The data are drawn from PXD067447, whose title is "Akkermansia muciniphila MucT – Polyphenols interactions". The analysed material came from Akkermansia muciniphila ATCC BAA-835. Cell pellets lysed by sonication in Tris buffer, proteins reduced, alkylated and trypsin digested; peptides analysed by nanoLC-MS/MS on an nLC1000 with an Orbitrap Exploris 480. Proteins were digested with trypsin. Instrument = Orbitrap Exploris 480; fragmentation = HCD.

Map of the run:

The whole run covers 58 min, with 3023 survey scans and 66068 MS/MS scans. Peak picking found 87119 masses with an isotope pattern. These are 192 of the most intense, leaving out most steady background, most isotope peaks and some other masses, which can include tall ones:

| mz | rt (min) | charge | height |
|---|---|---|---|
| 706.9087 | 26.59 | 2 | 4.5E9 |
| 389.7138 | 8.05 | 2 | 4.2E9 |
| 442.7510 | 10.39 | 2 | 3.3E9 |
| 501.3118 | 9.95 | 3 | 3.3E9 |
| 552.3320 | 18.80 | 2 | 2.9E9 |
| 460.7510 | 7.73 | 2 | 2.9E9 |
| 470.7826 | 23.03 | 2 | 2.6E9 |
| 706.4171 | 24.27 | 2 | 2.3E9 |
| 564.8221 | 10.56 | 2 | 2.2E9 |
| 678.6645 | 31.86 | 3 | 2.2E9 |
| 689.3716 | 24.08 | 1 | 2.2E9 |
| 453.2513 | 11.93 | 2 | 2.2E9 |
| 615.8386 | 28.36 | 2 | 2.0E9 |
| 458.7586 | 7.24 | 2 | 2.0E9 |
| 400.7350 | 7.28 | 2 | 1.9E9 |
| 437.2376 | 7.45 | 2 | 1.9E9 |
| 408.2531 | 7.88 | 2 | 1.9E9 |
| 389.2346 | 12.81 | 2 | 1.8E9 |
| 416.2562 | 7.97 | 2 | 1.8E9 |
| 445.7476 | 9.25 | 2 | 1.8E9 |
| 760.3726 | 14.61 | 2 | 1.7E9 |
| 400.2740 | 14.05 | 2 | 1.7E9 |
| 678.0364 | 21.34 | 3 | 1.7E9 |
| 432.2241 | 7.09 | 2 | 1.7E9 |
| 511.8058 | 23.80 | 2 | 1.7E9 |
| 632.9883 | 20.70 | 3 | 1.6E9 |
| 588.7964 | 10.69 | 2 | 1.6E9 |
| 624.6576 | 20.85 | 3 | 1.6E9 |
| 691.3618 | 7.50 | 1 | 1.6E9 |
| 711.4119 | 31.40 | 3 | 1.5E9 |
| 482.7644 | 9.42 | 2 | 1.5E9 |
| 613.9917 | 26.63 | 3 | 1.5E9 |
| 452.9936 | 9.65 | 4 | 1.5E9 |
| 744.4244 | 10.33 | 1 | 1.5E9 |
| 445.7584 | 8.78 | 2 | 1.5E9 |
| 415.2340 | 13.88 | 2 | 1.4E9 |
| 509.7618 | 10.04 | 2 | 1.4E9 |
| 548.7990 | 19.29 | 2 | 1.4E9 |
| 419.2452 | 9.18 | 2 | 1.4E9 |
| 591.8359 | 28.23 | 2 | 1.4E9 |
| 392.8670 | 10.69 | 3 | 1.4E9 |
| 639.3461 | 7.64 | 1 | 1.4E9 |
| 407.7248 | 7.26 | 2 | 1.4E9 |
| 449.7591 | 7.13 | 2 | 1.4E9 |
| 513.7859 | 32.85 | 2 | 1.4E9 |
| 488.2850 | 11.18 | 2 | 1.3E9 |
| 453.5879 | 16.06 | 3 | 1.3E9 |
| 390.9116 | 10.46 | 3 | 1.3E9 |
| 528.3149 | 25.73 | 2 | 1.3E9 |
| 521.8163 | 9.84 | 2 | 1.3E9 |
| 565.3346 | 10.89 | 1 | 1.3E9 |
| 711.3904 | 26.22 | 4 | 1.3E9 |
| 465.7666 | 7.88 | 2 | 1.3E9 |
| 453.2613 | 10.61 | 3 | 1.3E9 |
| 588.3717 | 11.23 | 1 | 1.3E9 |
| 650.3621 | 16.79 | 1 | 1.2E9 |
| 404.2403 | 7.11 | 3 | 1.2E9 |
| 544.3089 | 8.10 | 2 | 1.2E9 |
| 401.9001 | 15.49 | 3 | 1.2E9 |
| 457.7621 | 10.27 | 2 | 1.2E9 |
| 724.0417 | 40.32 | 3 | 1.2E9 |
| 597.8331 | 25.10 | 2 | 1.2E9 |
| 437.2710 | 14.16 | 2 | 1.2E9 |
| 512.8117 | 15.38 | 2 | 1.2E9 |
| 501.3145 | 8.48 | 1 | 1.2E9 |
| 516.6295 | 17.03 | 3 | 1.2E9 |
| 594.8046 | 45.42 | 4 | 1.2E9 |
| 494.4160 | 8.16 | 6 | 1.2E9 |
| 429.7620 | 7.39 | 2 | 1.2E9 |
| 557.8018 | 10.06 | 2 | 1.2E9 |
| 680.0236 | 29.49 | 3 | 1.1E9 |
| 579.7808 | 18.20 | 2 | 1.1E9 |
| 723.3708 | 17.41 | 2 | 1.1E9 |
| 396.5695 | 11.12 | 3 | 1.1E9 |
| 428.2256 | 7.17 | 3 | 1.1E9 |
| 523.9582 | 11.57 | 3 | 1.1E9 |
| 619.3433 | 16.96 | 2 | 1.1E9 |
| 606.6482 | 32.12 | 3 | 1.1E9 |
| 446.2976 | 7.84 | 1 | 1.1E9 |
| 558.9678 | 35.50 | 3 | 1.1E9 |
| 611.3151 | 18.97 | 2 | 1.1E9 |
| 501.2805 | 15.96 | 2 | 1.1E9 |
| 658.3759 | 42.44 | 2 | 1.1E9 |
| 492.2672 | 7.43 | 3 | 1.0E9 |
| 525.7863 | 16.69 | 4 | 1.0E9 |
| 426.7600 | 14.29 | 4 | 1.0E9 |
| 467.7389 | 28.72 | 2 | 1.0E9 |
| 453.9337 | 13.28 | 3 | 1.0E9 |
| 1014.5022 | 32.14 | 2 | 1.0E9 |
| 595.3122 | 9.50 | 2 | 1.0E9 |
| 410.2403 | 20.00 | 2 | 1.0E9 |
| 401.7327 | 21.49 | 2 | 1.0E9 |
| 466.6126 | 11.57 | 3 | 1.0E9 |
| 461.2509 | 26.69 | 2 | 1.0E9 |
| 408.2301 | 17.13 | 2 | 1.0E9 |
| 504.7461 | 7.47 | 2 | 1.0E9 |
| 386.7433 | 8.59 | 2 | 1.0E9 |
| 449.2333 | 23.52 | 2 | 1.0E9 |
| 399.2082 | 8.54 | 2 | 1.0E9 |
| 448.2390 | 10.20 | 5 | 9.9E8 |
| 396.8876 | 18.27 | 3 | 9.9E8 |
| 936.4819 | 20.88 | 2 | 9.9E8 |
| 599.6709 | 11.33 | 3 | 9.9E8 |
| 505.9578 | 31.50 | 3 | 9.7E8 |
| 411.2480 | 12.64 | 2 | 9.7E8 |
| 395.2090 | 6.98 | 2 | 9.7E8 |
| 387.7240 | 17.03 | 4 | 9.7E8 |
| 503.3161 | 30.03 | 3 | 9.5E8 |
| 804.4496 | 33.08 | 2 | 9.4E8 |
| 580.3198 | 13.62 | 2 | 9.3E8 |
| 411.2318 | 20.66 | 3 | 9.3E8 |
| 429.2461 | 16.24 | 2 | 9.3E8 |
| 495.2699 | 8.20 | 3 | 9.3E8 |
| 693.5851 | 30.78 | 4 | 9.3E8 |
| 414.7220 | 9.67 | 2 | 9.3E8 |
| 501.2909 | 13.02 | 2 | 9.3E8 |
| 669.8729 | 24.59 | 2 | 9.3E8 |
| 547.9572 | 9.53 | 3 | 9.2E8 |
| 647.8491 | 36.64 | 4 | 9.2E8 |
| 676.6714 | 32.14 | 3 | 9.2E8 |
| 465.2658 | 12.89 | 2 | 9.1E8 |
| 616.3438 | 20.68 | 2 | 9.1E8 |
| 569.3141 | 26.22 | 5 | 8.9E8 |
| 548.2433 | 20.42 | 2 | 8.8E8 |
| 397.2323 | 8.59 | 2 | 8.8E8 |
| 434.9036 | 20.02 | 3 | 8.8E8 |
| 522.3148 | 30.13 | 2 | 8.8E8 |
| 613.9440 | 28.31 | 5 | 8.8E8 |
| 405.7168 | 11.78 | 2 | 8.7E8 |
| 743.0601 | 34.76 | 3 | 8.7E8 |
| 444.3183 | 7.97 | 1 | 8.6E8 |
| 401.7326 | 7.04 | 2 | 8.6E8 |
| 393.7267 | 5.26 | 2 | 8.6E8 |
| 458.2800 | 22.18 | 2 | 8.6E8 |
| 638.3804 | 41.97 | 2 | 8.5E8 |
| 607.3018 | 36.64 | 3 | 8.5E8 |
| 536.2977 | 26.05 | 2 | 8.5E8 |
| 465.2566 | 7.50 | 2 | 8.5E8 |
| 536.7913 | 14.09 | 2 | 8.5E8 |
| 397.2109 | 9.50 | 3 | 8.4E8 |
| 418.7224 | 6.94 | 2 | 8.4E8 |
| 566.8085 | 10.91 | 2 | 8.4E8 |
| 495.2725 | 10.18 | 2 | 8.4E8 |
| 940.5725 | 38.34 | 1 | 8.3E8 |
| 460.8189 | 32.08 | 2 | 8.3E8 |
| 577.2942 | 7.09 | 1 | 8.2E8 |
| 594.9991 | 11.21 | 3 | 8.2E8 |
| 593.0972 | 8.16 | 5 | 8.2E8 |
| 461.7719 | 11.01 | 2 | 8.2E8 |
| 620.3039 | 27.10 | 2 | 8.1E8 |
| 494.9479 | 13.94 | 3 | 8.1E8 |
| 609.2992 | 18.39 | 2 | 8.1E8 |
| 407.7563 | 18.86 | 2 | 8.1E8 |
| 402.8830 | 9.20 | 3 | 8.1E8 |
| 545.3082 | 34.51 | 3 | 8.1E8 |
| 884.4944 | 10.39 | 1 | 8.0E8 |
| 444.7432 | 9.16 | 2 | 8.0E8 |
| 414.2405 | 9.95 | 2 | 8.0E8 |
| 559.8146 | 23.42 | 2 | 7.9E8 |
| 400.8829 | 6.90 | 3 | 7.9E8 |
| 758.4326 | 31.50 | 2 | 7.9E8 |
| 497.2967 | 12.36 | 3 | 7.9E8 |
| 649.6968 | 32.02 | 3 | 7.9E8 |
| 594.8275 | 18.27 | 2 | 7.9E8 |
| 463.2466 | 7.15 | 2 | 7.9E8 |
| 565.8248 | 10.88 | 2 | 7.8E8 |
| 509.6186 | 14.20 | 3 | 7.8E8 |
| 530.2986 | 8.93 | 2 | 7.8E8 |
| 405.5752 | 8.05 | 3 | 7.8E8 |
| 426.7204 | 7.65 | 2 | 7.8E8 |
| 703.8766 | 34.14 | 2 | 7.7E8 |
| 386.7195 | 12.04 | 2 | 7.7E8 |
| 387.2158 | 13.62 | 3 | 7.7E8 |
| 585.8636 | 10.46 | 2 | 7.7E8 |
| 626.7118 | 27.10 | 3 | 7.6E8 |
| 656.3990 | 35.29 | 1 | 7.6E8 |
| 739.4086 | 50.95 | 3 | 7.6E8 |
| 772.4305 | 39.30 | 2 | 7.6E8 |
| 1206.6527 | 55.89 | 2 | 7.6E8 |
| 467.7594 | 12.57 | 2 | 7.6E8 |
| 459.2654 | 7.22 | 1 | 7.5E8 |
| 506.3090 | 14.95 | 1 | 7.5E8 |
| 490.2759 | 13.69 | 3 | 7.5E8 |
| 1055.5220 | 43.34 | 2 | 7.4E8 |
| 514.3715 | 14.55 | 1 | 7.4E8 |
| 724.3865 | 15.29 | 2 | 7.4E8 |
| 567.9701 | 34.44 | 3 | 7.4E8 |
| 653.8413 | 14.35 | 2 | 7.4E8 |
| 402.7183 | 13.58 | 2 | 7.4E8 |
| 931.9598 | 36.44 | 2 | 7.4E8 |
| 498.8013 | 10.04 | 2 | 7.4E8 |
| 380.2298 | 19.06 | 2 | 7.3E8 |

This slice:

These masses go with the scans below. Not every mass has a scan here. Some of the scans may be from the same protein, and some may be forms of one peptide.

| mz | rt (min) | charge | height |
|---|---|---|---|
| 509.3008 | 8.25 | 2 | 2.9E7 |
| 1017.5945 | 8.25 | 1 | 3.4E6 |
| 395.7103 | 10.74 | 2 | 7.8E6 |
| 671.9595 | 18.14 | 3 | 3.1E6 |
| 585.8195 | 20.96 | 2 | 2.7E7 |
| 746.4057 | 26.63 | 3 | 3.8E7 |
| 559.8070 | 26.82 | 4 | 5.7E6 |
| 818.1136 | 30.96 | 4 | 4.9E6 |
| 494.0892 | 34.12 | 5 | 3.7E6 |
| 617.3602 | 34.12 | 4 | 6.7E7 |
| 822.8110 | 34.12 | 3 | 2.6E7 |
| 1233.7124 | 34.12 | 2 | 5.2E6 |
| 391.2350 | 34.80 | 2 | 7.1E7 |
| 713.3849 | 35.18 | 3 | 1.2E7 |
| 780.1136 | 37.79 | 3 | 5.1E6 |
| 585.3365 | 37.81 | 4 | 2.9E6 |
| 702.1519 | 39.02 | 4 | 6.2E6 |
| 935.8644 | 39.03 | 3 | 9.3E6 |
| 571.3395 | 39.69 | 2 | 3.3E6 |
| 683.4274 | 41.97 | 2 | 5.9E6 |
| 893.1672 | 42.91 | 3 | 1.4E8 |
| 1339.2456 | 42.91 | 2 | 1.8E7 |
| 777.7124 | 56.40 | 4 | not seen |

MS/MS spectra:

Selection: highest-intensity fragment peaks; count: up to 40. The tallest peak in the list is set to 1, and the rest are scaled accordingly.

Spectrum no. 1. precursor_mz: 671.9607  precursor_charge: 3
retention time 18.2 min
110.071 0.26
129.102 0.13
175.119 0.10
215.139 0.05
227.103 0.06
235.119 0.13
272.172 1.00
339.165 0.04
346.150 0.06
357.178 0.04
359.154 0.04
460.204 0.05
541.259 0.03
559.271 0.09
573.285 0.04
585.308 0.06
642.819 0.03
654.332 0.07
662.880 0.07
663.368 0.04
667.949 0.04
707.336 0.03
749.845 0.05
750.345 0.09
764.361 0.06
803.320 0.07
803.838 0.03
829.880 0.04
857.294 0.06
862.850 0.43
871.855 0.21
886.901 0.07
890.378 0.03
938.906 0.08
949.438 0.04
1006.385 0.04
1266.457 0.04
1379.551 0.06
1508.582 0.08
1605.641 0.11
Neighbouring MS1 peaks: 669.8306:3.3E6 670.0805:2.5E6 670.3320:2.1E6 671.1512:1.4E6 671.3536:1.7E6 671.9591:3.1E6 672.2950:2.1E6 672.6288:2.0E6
Top candidate: HPEIMEMRDETEEDPR - 0.90
Source protein: Succinate--CoA ligase [ADP-forming] subunit beta (sucC, B2UMH5)
Fragment ions: 175.119 y1; 272.172 y2; 890.378 y14++; 938.906 y15++; 235.119 b2; 871.855 b14++; 346.150 b3-H2O; 862.850 b14-H2O++; 227.103 internal PE; 110.071 Imm-H

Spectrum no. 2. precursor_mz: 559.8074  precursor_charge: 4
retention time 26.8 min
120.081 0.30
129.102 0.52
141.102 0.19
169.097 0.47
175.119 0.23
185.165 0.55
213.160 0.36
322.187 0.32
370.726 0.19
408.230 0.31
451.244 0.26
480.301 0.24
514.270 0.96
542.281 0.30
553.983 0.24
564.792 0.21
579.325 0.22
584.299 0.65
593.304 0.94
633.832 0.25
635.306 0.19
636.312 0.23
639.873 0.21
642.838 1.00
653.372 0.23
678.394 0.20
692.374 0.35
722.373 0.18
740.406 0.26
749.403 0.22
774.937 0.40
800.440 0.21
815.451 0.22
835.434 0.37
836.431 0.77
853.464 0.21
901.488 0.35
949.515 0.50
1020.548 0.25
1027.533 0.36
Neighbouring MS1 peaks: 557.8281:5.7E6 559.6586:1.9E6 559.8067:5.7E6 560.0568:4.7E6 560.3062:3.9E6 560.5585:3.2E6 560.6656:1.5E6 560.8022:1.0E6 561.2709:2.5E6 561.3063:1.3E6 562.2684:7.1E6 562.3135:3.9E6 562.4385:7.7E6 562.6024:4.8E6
Top candidate: LVEEAPTLVVGTPDHVKEFR - 0.99
Source protein: Exopolysaccharide biosynthesis polyprenyl glycosylphosphotransferase (Amuc_0968, B2UQR5)
Fragment ions: 175.119 y1; 322.187 y2; 579.325 y4; 678.394 y5; 815.451 y6; 408.230 y6++; 1027.533 y8; 514.270 y8++; 564.792 y9++; 593.304 y10++; 642.838 y11++; 692.374 y12++; 213.160 b2; 542.281 b5; 853.464 b8; 584.299 y10-H2O++; 633.832 y11-H2O++; 740.406 y13-NH3++; 722.373 b7-H2O; 185.165 a2; 141.102 internal AP-CO; 169.097 internal AP; 120.081 Imm-F

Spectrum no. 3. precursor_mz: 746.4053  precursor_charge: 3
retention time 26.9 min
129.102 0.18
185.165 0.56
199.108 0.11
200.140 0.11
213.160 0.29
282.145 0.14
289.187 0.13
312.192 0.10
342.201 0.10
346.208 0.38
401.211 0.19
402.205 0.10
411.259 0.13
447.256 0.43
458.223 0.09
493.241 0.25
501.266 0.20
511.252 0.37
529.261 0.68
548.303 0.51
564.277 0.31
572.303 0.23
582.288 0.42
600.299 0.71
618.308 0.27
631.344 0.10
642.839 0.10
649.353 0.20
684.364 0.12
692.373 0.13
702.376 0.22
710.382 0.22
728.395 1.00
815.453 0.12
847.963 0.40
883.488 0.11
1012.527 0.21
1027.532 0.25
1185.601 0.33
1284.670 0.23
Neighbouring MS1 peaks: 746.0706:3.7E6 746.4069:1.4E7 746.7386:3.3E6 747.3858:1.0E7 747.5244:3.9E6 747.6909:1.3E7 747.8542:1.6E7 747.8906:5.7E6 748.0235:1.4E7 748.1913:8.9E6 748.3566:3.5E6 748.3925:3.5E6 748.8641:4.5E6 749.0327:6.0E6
Top candidate: LVEEAPTLVVGTPDHVKEFR with an M+1 precursor - 0.90
Source protein: Exopolysaccharide biosynthesis polyprenyl glycosylphosphotransferase (Amuc_0968, B2UQR5)
Fragment ions: 815.453 y6; 1027.532 y8; 1185.601 y10; 1284.670 y11; 642.839 y11++; 692.373 y12++; 847.963 y15++; 883.488 y16++; 1012.527 y18++; 213.160 b2; 342.201 b3; 185.165 a2; 312.192 internal PTL; 411.259 internal PTLV

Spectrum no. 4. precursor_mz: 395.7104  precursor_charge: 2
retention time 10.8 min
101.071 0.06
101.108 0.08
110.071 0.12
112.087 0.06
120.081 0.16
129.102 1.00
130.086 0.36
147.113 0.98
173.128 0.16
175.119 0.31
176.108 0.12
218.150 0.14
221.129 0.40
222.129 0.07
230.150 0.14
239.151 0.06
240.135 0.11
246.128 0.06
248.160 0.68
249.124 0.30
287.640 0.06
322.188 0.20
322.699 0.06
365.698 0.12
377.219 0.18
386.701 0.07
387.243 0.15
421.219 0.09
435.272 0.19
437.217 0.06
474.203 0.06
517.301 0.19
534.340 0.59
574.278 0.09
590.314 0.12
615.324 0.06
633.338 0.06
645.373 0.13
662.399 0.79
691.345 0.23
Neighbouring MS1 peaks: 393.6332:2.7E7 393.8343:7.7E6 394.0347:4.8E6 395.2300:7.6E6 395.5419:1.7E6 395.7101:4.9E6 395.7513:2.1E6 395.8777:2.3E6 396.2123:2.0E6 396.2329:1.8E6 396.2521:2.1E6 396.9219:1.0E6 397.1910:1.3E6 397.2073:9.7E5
Top candidate: VC(pam)ALDAK - 0.75
Source protein: Succinate--CoA ligase [ADP-forming] subunit beta (sucC, B2UMH5), if the peptide is right
Fragment ions: 147.113 y1; 218.150 y2; 517.301 y5; 691.345 y6; 129.102 y1-H2O; 130.086 y1-NH3; 246.128 a2; 386.701 prec-H2O++; 474.203 internal C(pam)ALD; 101.108 Imm-K

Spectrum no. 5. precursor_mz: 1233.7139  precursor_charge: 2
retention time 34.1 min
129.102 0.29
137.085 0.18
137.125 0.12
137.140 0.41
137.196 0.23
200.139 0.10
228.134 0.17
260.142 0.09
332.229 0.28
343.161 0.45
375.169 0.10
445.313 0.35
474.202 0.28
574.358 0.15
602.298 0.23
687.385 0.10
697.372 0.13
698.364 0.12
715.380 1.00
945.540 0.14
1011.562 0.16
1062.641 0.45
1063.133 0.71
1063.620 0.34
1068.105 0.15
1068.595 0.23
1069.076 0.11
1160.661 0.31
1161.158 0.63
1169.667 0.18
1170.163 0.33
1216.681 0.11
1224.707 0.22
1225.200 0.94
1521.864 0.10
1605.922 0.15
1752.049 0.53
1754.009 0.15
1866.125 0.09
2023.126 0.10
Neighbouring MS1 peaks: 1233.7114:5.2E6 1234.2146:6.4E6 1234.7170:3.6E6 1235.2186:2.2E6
Top candidate: NIDMKIPLVVRLEGTNVEIGKK - 0.90
Source protein: Succinate--CoA ligase [ADP-forming] subunit beta (sucC, B2UMH5)
Fragment ions: 332.229 y3; 445.313 y4; 574.358 y5; 945.540 y9; 1752.049 y16; 1062.641 y19++; 228.134 b2; 343.161 b3; 474.202 b4; 602.298 b5; 715.380 b6; 1521.864 b13; 1011.562 b18++; 1068.105 b19++; 1160.661 b21++; 129.102 y1-H2O; 1169.667 y11-H2O; 697.372 b6-H2O; 698.364 b6-NH3; 200.139 a2; 687.385 a6; 1224.707 prec-H2O++; 1225.200 prec-NH3++; 260.142 internal MK; 375.169 internal DMK; 1161.158 b21++ isotope

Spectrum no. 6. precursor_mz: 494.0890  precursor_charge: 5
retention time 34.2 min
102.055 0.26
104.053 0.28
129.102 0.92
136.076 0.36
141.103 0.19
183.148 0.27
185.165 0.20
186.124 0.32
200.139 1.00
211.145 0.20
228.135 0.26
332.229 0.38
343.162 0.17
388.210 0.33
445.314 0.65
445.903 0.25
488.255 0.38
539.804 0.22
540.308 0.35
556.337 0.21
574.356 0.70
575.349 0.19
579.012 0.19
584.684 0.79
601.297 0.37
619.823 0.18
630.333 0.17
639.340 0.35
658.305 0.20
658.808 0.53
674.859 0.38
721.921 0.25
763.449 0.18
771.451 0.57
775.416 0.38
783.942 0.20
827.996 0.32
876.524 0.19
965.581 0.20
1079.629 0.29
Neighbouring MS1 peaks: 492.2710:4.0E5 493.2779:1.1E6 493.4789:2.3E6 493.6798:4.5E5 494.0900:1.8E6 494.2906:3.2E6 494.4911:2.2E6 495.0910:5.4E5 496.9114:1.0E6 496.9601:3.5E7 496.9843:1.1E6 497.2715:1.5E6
Same neutral mass as scan 5, in a different charge state and at about the same time. Recurring here: scan 5's b2, b3, y3, y4 and y5.
Top candidate: NIDMKIPLVVRLEGTNVEIGKK - 0.90
Source protein: Succinate--CoA ligase [ADP-forming] subunit beta (sucC, B2UMH5)
Fragment ions: 332.229 y3; 445.314 y4; 574.356 y5; 721.921 y13++; 771.451 y14++; 827.996 y15++; 876.524 y16++; 584.684 y16+++; 228.135 b2; 343.162 b3; 129.102 y1-H2O; 200.139 a2; 183.148 internal IP-CO; 186.124 internal GK; 211.145 internal IP; 488.255 internal IDMK; 102.055 Imm-E; 104.053 Imm-M

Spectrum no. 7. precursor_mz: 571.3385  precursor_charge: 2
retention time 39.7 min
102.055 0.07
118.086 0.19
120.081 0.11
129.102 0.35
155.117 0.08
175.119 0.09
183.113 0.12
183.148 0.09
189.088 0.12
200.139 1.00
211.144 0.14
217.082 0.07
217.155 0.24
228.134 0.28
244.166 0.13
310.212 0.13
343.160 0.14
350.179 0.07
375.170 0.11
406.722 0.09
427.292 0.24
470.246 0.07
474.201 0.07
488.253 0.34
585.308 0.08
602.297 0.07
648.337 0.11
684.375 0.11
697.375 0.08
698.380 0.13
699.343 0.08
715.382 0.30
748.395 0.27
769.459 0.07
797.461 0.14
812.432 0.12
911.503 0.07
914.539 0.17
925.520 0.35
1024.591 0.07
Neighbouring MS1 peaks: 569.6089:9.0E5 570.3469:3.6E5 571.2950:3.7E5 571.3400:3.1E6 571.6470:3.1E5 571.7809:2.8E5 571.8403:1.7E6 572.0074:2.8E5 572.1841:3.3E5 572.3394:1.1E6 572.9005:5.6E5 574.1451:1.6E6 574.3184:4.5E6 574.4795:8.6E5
Compared with scan 5, this peptide measures about 1324.75 Da lighter. The peaks in common include that scan's b2, b3, b4, b5 and b6. Moved by the same mass: scan 5's y16 to 427.292 (y4 here).
Top candidate: NIDMKIPLVV - 0.99
Source protein: Succinate--CoA ligase [ADP-forming] subunit beta (sucC, B2UMH5)
Fragment ions: 118.086 y1; 217.155 y2; 427.292 y4; 914.539 y8; 228.134 b2; 343.160 b3; 474.201 b4; 602.297 b5; 715.382 b6; 812.432 b7; 406.722 b7++; 925.520 b8; 1024.591 b9; 697.375 b6-H2O; 200.139 a2; 183.148 internal IP-CO; 211.144 internal IP; 310.212 internal PLV; 375.170 internal DMK; 488.253 internal IDMK

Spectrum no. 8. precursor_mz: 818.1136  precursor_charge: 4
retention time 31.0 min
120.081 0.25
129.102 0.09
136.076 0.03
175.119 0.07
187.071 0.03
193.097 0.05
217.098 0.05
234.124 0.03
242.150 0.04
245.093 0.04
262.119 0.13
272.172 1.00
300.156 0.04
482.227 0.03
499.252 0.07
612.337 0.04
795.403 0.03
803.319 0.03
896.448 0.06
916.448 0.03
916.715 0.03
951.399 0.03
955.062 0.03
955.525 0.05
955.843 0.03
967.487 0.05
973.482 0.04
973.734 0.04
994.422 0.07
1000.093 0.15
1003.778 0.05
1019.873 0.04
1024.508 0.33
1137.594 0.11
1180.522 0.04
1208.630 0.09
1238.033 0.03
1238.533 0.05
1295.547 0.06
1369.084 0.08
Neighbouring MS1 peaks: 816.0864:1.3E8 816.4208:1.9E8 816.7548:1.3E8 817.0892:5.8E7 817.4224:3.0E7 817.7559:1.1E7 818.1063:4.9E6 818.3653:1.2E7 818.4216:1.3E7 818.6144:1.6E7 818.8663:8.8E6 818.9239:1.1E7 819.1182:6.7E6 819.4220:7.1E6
Top candidate: FNFDDNALYRHPEIMEMRDETEEDPR - 0.60
Source protein: Succinate--CoA ligase [ADP-forming] subunit beta (sucC, B2UMH5), if the peptide is right
Fragment ions: 175.119 y1; 272.172 y2; 262.119 b2; 1000.093 b24+++; 245.093 b2-NH3; 1369.084 b22-NH3++; 234.124 a2; 120.081 Imm-F; 136.076 Imm-Y

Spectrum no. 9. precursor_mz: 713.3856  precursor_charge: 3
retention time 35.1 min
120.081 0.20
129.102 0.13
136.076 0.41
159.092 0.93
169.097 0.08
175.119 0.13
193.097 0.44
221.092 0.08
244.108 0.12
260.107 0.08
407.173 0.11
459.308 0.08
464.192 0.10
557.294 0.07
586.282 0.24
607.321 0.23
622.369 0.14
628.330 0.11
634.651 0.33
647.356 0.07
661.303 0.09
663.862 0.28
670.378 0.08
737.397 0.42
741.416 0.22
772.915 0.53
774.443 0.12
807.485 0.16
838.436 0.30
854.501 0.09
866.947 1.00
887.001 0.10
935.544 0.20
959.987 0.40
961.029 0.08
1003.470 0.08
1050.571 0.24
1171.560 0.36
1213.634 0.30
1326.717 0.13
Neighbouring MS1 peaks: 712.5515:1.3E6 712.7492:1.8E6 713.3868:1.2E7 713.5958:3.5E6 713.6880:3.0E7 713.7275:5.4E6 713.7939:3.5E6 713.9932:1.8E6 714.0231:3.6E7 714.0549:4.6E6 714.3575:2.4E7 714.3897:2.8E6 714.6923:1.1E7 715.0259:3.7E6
Top candidate: ILADSGIAIIPADNLDEAAQK - 0.90
Source protein: Succinate--CoA ligase [ADP-forming] subunit beta (sucC, B2UMH5)
Fragment ions: 1003.470 y9; 1171.560 y11; 586.282 y11++; 557.294 b6; 670.378 b7; 741.416 b8; 854.501 b9; 129.102 y1-H2O
Further peaks fit a co-eluting peptide: GYWGMAFLYDQGKYGVKR, charge 3, m/z 713.69; its peaks: 175.119 y1; 221.092 b2; 407.173 b3; 459.308 y4; 464.192 b4; 622.369 y5; 807.485 y7; 935.544 y8; 1050.571 y9; 1213.634 y10; 1326.717 y11

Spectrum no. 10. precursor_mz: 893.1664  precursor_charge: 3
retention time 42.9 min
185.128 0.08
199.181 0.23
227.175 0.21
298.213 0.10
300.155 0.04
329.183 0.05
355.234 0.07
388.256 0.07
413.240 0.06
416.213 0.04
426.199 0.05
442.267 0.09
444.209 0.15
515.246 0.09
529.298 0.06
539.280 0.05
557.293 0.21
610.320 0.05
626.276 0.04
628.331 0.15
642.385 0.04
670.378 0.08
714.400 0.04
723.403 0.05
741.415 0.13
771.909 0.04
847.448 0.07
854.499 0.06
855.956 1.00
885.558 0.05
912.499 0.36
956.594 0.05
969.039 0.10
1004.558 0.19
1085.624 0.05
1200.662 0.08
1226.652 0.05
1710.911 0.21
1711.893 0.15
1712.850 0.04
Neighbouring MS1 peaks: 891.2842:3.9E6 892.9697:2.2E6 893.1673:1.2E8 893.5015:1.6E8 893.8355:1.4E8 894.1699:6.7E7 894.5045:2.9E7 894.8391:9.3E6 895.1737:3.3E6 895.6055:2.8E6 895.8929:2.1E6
Against scan 9, this peptide measures about 539.34 Da heavier. The peaks in common include that scan's b6, b7, b8 and b9. Moved by the same mass, divided by the ion's charge: scan 9's y11 to 1710.911 (y17 here), y11++ to 855.956 (y17++ here).
Top candidate: ILADSGIAIIPADNLDEAAQKAVAAVK - 0.99
Source protein: Succinate--CoA ligase [ADP-forming] subunit beta (sucC, B2UMH5)
Fragment ions: 388.256 y4; 885.558 y9; 956.594 y10; 1085.624 y11; 1200.662 y12; 714.400 y14++; 771.909 y15++; 1710.911 y17; 855.956 y17++; 912.499 y18++; 969.039 y19++; 1004.558 y20++; 227.175 b2; 298.213 b3; 413.240 b4; 557.293 b6; 670.378 b7; 741.415 b8; 854.499 b9; 847.448 y17-NH3++; 539.280 b6-H2O; 723.403 b8-H2O; 199.181 a2; 529.298 a6; 642.385 a7; 185.128 internal LA; 300.155 internal LAD; 329.183 internal SGIA; 355.234 internal GIAI; 626.276 internal PADNLD

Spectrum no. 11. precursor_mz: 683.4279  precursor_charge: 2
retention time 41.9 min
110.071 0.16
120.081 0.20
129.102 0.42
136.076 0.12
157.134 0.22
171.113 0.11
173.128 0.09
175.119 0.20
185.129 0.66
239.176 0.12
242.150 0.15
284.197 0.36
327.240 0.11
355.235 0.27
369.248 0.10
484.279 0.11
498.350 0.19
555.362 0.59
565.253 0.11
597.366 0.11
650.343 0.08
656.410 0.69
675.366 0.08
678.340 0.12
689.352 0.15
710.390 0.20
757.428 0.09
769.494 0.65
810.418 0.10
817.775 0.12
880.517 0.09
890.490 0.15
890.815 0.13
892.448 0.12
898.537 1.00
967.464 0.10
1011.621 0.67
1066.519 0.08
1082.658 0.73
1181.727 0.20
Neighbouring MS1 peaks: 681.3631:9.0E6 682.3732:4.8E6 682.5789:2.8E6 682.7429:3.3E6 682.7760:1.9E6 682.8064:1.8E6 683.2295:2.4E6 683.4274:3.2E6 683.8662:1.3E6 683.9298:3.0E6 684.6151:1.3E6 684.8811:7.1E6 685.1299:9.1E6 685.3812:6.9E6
Top candidate: IAVALELTGPLLR - 0.99
Source protein: Succinate--CoA ligase [ADP-forming] subunit beta (sucC, B2UMH5)
Fragment ions: 175.119 y1; 555.362 y5; 656.410 y6; 769.494 y7; 898.537 y8; 1011.621 y9; 1082.658 y10; 1181.727 y11; 185.129 b2; 284.197 b3; 355.235 b4; 597.366 b6; 157.134 a2; 327.240 a4; 171.113 internal AV; 242.150 internal AVA

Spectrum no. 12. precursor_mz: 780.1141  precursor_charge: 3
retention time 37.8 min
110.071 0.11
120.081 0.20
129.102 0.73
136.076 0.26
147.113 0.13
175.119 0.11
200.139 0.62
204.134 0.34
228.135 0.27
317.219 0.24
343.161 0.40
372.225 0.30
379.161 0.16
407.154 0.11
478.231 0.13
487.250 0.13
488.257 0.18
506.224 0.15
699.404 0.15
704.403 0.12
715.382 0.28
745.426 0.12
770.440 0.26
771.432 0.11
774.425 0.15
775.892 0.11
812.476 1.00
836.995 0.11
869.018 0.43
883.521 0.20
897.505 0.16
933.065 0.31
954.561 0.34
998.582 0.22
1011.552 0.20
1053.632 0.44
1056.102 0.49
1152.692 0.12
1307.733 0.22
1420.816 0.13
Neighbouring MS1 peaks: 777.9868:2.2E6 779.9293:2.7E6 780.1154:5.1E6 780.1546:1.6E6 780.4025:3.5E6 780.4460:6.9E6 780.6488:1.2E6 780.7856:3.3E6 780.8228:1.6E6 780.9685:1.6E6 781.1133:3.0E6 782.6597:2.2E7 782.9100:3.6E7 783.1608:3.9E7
Compared with scan 6, this peptide measures about 128.09 Da lighter. Shared peaks include scan 6's b2 and b3. Moved by the same mass, divided by the ion's charge: scan 6's y3 to 204.134 (y2 here), y4 to 317.219 (y3 here), y16++ to 812.476 (y15++ here).
Top candidate: NIDMKIPLVVRLEGTNVEIGK - 0.90
Source protein: Succinate--CoA ligase [ADP-forming] subunit beta (sucC, B2UMH5)
Fragment ions: 147.113 y1; 204.134 y2; 317.219 y3; 812.476 y15++; 869.018 y16++; 933.065 y17++; 998.582 y18++; 1056.102 y19++; 704.403 y19+++; 228.135 b2; 343.161 b3; 715.382 b6; 897.505 b16++; 1011.552 b18++; 129.102 y1-H2O; 200.139 a2; 488.257 internal IDMK

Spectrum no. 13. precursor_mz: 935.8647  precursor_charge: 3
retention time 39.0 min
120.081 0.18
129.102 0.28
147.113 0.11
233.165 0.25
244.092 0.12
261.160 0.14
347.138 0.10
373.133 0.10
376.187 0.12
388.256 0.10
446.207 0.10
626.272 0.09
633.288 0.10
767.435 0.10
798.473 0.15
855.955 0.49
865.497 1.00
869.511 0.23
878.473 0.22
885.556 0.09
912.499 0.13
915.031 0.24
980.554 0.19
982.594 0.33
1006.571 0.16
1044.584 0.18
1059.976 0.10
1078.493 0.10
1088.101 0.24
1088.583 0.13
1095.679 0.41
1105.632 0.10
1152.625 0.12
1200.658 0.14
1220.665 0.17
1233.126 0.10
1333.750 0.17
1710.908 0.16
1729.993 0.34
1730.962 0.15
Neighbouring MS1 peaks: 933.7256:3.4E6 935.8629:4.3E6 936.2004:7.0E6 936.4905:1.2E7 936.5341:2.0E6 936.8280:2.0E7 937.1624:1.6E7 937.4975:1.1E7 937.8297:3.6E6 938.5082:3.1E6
Against scan 10, this peptide measures about 128.09 Da heavier. Recurring here: that scan's y4, y9, y12, y17, y17++ and y18++. Moved by the same mass: that scan's b7 to 798.473 (b8 here), b8 to 869.511 (b9 here), b9 to 982.594 (b10 here).
Top candidate: KILADSGIAIIPADNLDEAAQKAVAAVK - 0.90
Source protein: Succinate--CoA ligase [ADP-forming] subunit beta (sucC, B2UMH5)
Fragment ions: 147.113 y1; 388.256 y4; 885.556 y9; 1200.658 y12; 1710.908 y17; 855.955 y17++; 912.499 y18++; 798.473 b8; 869.511 b9; 982.594 b10; 1095.679 b11; 129.102 y1-H2O
Further peaks fit a co-eluting peptide: LFDQESGAMVPVTVIDVKGNTFAQIK, charge 3, m/z 936.49; its peaks: 261.160 b2; 376.187 b3; 633.288 b5; 878.473 y8; 1006.571 y9; 1078.493 b10; 1105.632 y10; 1220.665 y11; 1333.750 y12; 1729.993 y16

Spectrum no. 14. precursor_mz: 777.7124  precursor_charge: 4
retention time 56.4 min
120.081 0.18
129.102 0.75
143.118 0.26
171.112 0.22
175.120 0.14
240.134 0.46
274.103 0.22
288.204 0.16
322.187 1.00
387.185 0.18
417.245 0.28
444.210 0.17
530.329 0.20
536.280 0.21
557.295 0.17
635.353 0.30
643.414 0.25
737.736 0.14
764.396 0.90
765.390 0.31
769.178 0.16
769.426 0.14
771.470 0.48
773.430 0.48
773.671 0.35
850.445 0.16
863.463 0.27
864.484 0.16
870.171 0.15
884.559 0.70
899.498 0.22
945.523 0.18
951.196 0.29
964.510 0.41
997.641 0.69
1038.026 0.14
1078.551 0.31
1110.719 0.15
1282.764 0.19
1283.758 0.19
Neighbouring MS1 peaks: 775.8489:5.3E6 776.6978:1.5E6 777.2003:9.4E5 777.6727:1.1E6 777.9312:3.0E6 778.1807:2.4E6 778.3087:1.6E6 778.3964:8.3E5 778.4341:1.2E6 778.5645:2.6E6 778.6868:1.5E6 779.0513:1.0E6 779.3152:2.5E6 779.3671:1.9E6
Top candidate: EHINPALGILPFQALKIAVALELTGPLLR - 0.60
Source protein: Succinate--CoA ligase [ADP-forming] subunit beta (sucC, B2UMH5), if the peptide is right
Fragment ions: 175.120 y1; 288.204 y2; 945.523 b9; 120.081 Imm-F
Further peaks fit a co-eluting peptide: GITGDILLQLLELR, charge 2, m/z 777.47; its peaks: 171.112 b2; 417.245 y3; 444.210 b5; 530.329 y4; 557.295 b6; 643.414 y5; 771.470 y6; 884.559 y7; 997.641 y8; 1110.719 y9

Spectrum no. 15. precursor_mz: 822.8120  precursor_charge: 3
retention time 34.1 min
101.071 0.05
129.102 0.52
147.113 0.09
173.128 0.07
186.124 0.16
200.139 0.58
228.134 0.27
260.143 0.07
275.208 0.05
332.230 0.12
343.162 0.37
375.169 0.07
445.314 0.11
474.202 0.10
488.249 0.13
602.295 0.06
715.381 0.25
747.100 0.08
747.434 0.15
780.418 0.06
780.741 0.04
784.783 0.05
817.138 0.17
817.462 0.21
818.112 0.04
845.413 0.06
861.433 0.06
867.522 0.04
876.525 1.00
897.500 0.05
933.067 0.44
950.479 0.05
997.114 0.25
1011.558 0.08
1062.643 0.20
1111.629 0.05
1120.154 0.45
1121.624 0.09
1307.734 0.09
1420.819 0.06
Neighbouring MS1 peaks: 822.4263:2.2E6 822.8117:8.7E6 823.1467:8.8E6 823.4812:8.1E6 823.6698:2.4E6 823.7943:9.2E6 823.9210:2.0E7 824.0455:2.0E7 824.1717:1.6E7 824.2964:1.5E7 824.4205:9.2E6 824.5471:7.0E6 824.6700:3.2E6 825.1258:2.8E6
The same neutral mass as scan 5, at another charge and at about the same time. Shared peaks include scan 5's b3, b4, b5, b6, b18++, y3, y4 and y19++.
Top candidate: NIDMKIPLVVRLEGTNVEIGKK - 0.90
Source protein: Succinate--CoA ligase [ADP-forming] subunit beta (sucC, B2UMH5)
Fragment ions: 147.113 y1; 275.208 y2; 332.230 y3; 445.314 y4; 876.525 y16++; 933.067 y17++; 997.114 y18++; 1062.643 y19++; 1120.154 y20++; 747.100 y20+++; 228.134 b2; 343.162 b3; 474.202 b4; 602.295 b5; 715.381 b6; 897.500 b16++; 1011.558 b18++; 129.102 y1-H2O; 867.522 y16-H2O++; 1111.629 y20-NH3++; 200.139 a2; 817.138 prec-NH3+++; 186.124 internal GK; 260.143 internal MK; 375.169 internal DMK; 747.434 y20+++ isotope

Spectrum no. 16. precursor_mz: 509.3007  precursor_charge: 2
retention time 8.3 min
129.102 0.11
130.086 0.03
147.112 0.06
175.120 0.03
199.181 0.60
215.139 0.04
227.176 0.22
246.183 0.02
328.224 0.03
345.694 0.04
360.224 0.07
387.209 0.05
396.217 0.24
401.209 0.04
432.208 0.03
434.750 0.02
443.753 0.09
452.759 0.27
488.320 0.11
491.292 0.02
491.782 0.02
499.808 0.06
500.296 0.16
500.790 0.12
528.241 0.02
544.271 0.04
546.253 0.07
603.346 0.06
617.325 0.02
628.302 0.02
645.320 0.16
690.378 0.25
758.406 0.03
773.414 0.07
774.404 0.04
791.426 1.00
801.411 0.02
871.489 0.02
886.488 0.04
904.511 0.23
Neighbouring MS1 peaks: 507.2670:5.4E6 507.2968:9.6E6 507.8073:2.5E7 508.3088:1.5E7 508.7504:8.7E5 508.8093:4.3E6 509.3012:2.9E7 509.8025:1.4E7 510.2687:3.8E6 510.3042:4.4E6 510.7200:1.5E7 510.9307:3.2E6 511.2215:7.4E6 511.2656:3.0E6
Top candidate: ILTSDKNVK - 0.99
Source protein: Succinate--CoA ligase [ADP-forming] subunit beta (sucC, B2UMH5)
Fragment ions: 147.112 y1; 246.183 y2; 360.224 y3; 488.320 y4; 603.346 y5; 690.378 y6; 345.694 y6++; 791.426 y7; 396.217 y7++; 904.511 y8; 452.759 y8++; 227.176 b2; 328.224 b3; 871.489 b8; 129.102 y1-H2O; 130.086 y1-NH3; 773.414 y7-H2O; 774.404 y7-NH3; 387.209 y7-H2O++; 443.753 y8-H2O++; 199.181 a2; 500.296 prec-H2O++; 500.790 prec-NH3++; 215.139 internal LT; 432.208 internal TSDK

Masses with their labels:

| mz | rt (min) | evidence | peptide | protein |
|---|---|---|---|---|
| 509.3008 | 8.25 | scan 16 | ILTSDKNVK | sucC |
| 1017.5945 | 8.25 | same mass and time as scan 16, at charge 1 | ILTSDKNVK | sucC |
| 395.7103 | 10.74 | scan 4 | VC(pam)ALDAK (uncertain) | sucC, if the peptide is right |
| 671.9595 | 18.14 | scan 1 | HPEIMEMRDETEEDPR | sucC |
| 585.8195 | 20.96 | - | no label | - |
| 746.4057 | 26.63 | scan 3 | LVEEAPTLVVGTPDHVKEFR with an M+1 precursor | Exopolysaccharide biosynthesis polyprenyl glycosylphosphotransferase (B2UQR5) |
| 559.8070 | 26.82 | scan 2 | LVEEAPTLVVGTPDHVKEFR | Exopolysaccharide biosynthesis polyprenyl glycosylphosphotransferase (B2UQR5) |
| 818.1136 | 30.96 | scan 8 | FNFDDNALYRHPEIMEMRDETEEDPR (uncertain) | sucC, if the peptide is right |
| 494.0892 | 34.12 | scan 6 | NIDMKIPLVVRLEGTNVEIGKK | sucC |
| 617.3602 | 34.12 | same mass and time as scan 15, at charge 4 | NIDMKIPLVVRLEGTNVEIGKK | sucC |
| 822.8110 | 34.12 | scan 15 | NIDMKIPLVVRLEGTNVEIGKK | sucC |
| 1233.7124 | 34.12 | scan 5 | NIDMKIPLVVRLEGTNVEIGKK | sucC |
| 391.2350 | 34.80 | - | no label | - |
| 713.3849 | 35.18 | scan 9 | ILADSGIAIIPADNLDEAAQK | sucC |
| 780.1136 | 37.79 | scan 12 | NIDMKIPLVVRLEGTNVEIGK | sucC |
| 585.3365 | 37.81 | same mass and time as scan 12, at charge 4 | NIDMKIPLVVRLEGTNVEIGK | sucC |
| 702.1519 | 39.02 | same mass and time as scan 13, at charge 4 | KILADSGIAIIPADNLDEAAQKAVAAVK | sucC |
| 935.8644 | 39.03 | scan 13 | KILADSGIAIIPADNLDEAAQKAVAAVK | sucC |
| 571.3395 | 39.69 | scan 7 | NIDMKIPLVV | sucC |
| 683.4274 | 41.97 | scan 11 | IAVALELTGPLLR | sucC |
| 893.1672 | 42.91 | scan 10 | ILADSGIAIIPADNLDEAAQKAVAAVK | sucC |
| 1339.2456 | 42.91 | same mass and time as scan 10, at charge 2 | ILADSGIAIIPADNLDEAAQKAVAAVK | sucC |
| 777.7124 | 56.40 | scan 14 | EHINPALGILPFQALKIAVALELTGPLLR (uncertain) | sucC, if the peptide is right |

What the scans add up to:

- Scans 1, 5, 6, 7, 9, 10, 11, 12, 13, 15 and 16: 9 peptides of Succinate--CoA ligase [ADP-forming] subunit beta (sucC, B2UMH5). These scans cover residues 170-182, 233-248, 311-319 and 345-393 of its 393 residues. Scans 4, 8 and 14 may belong here too.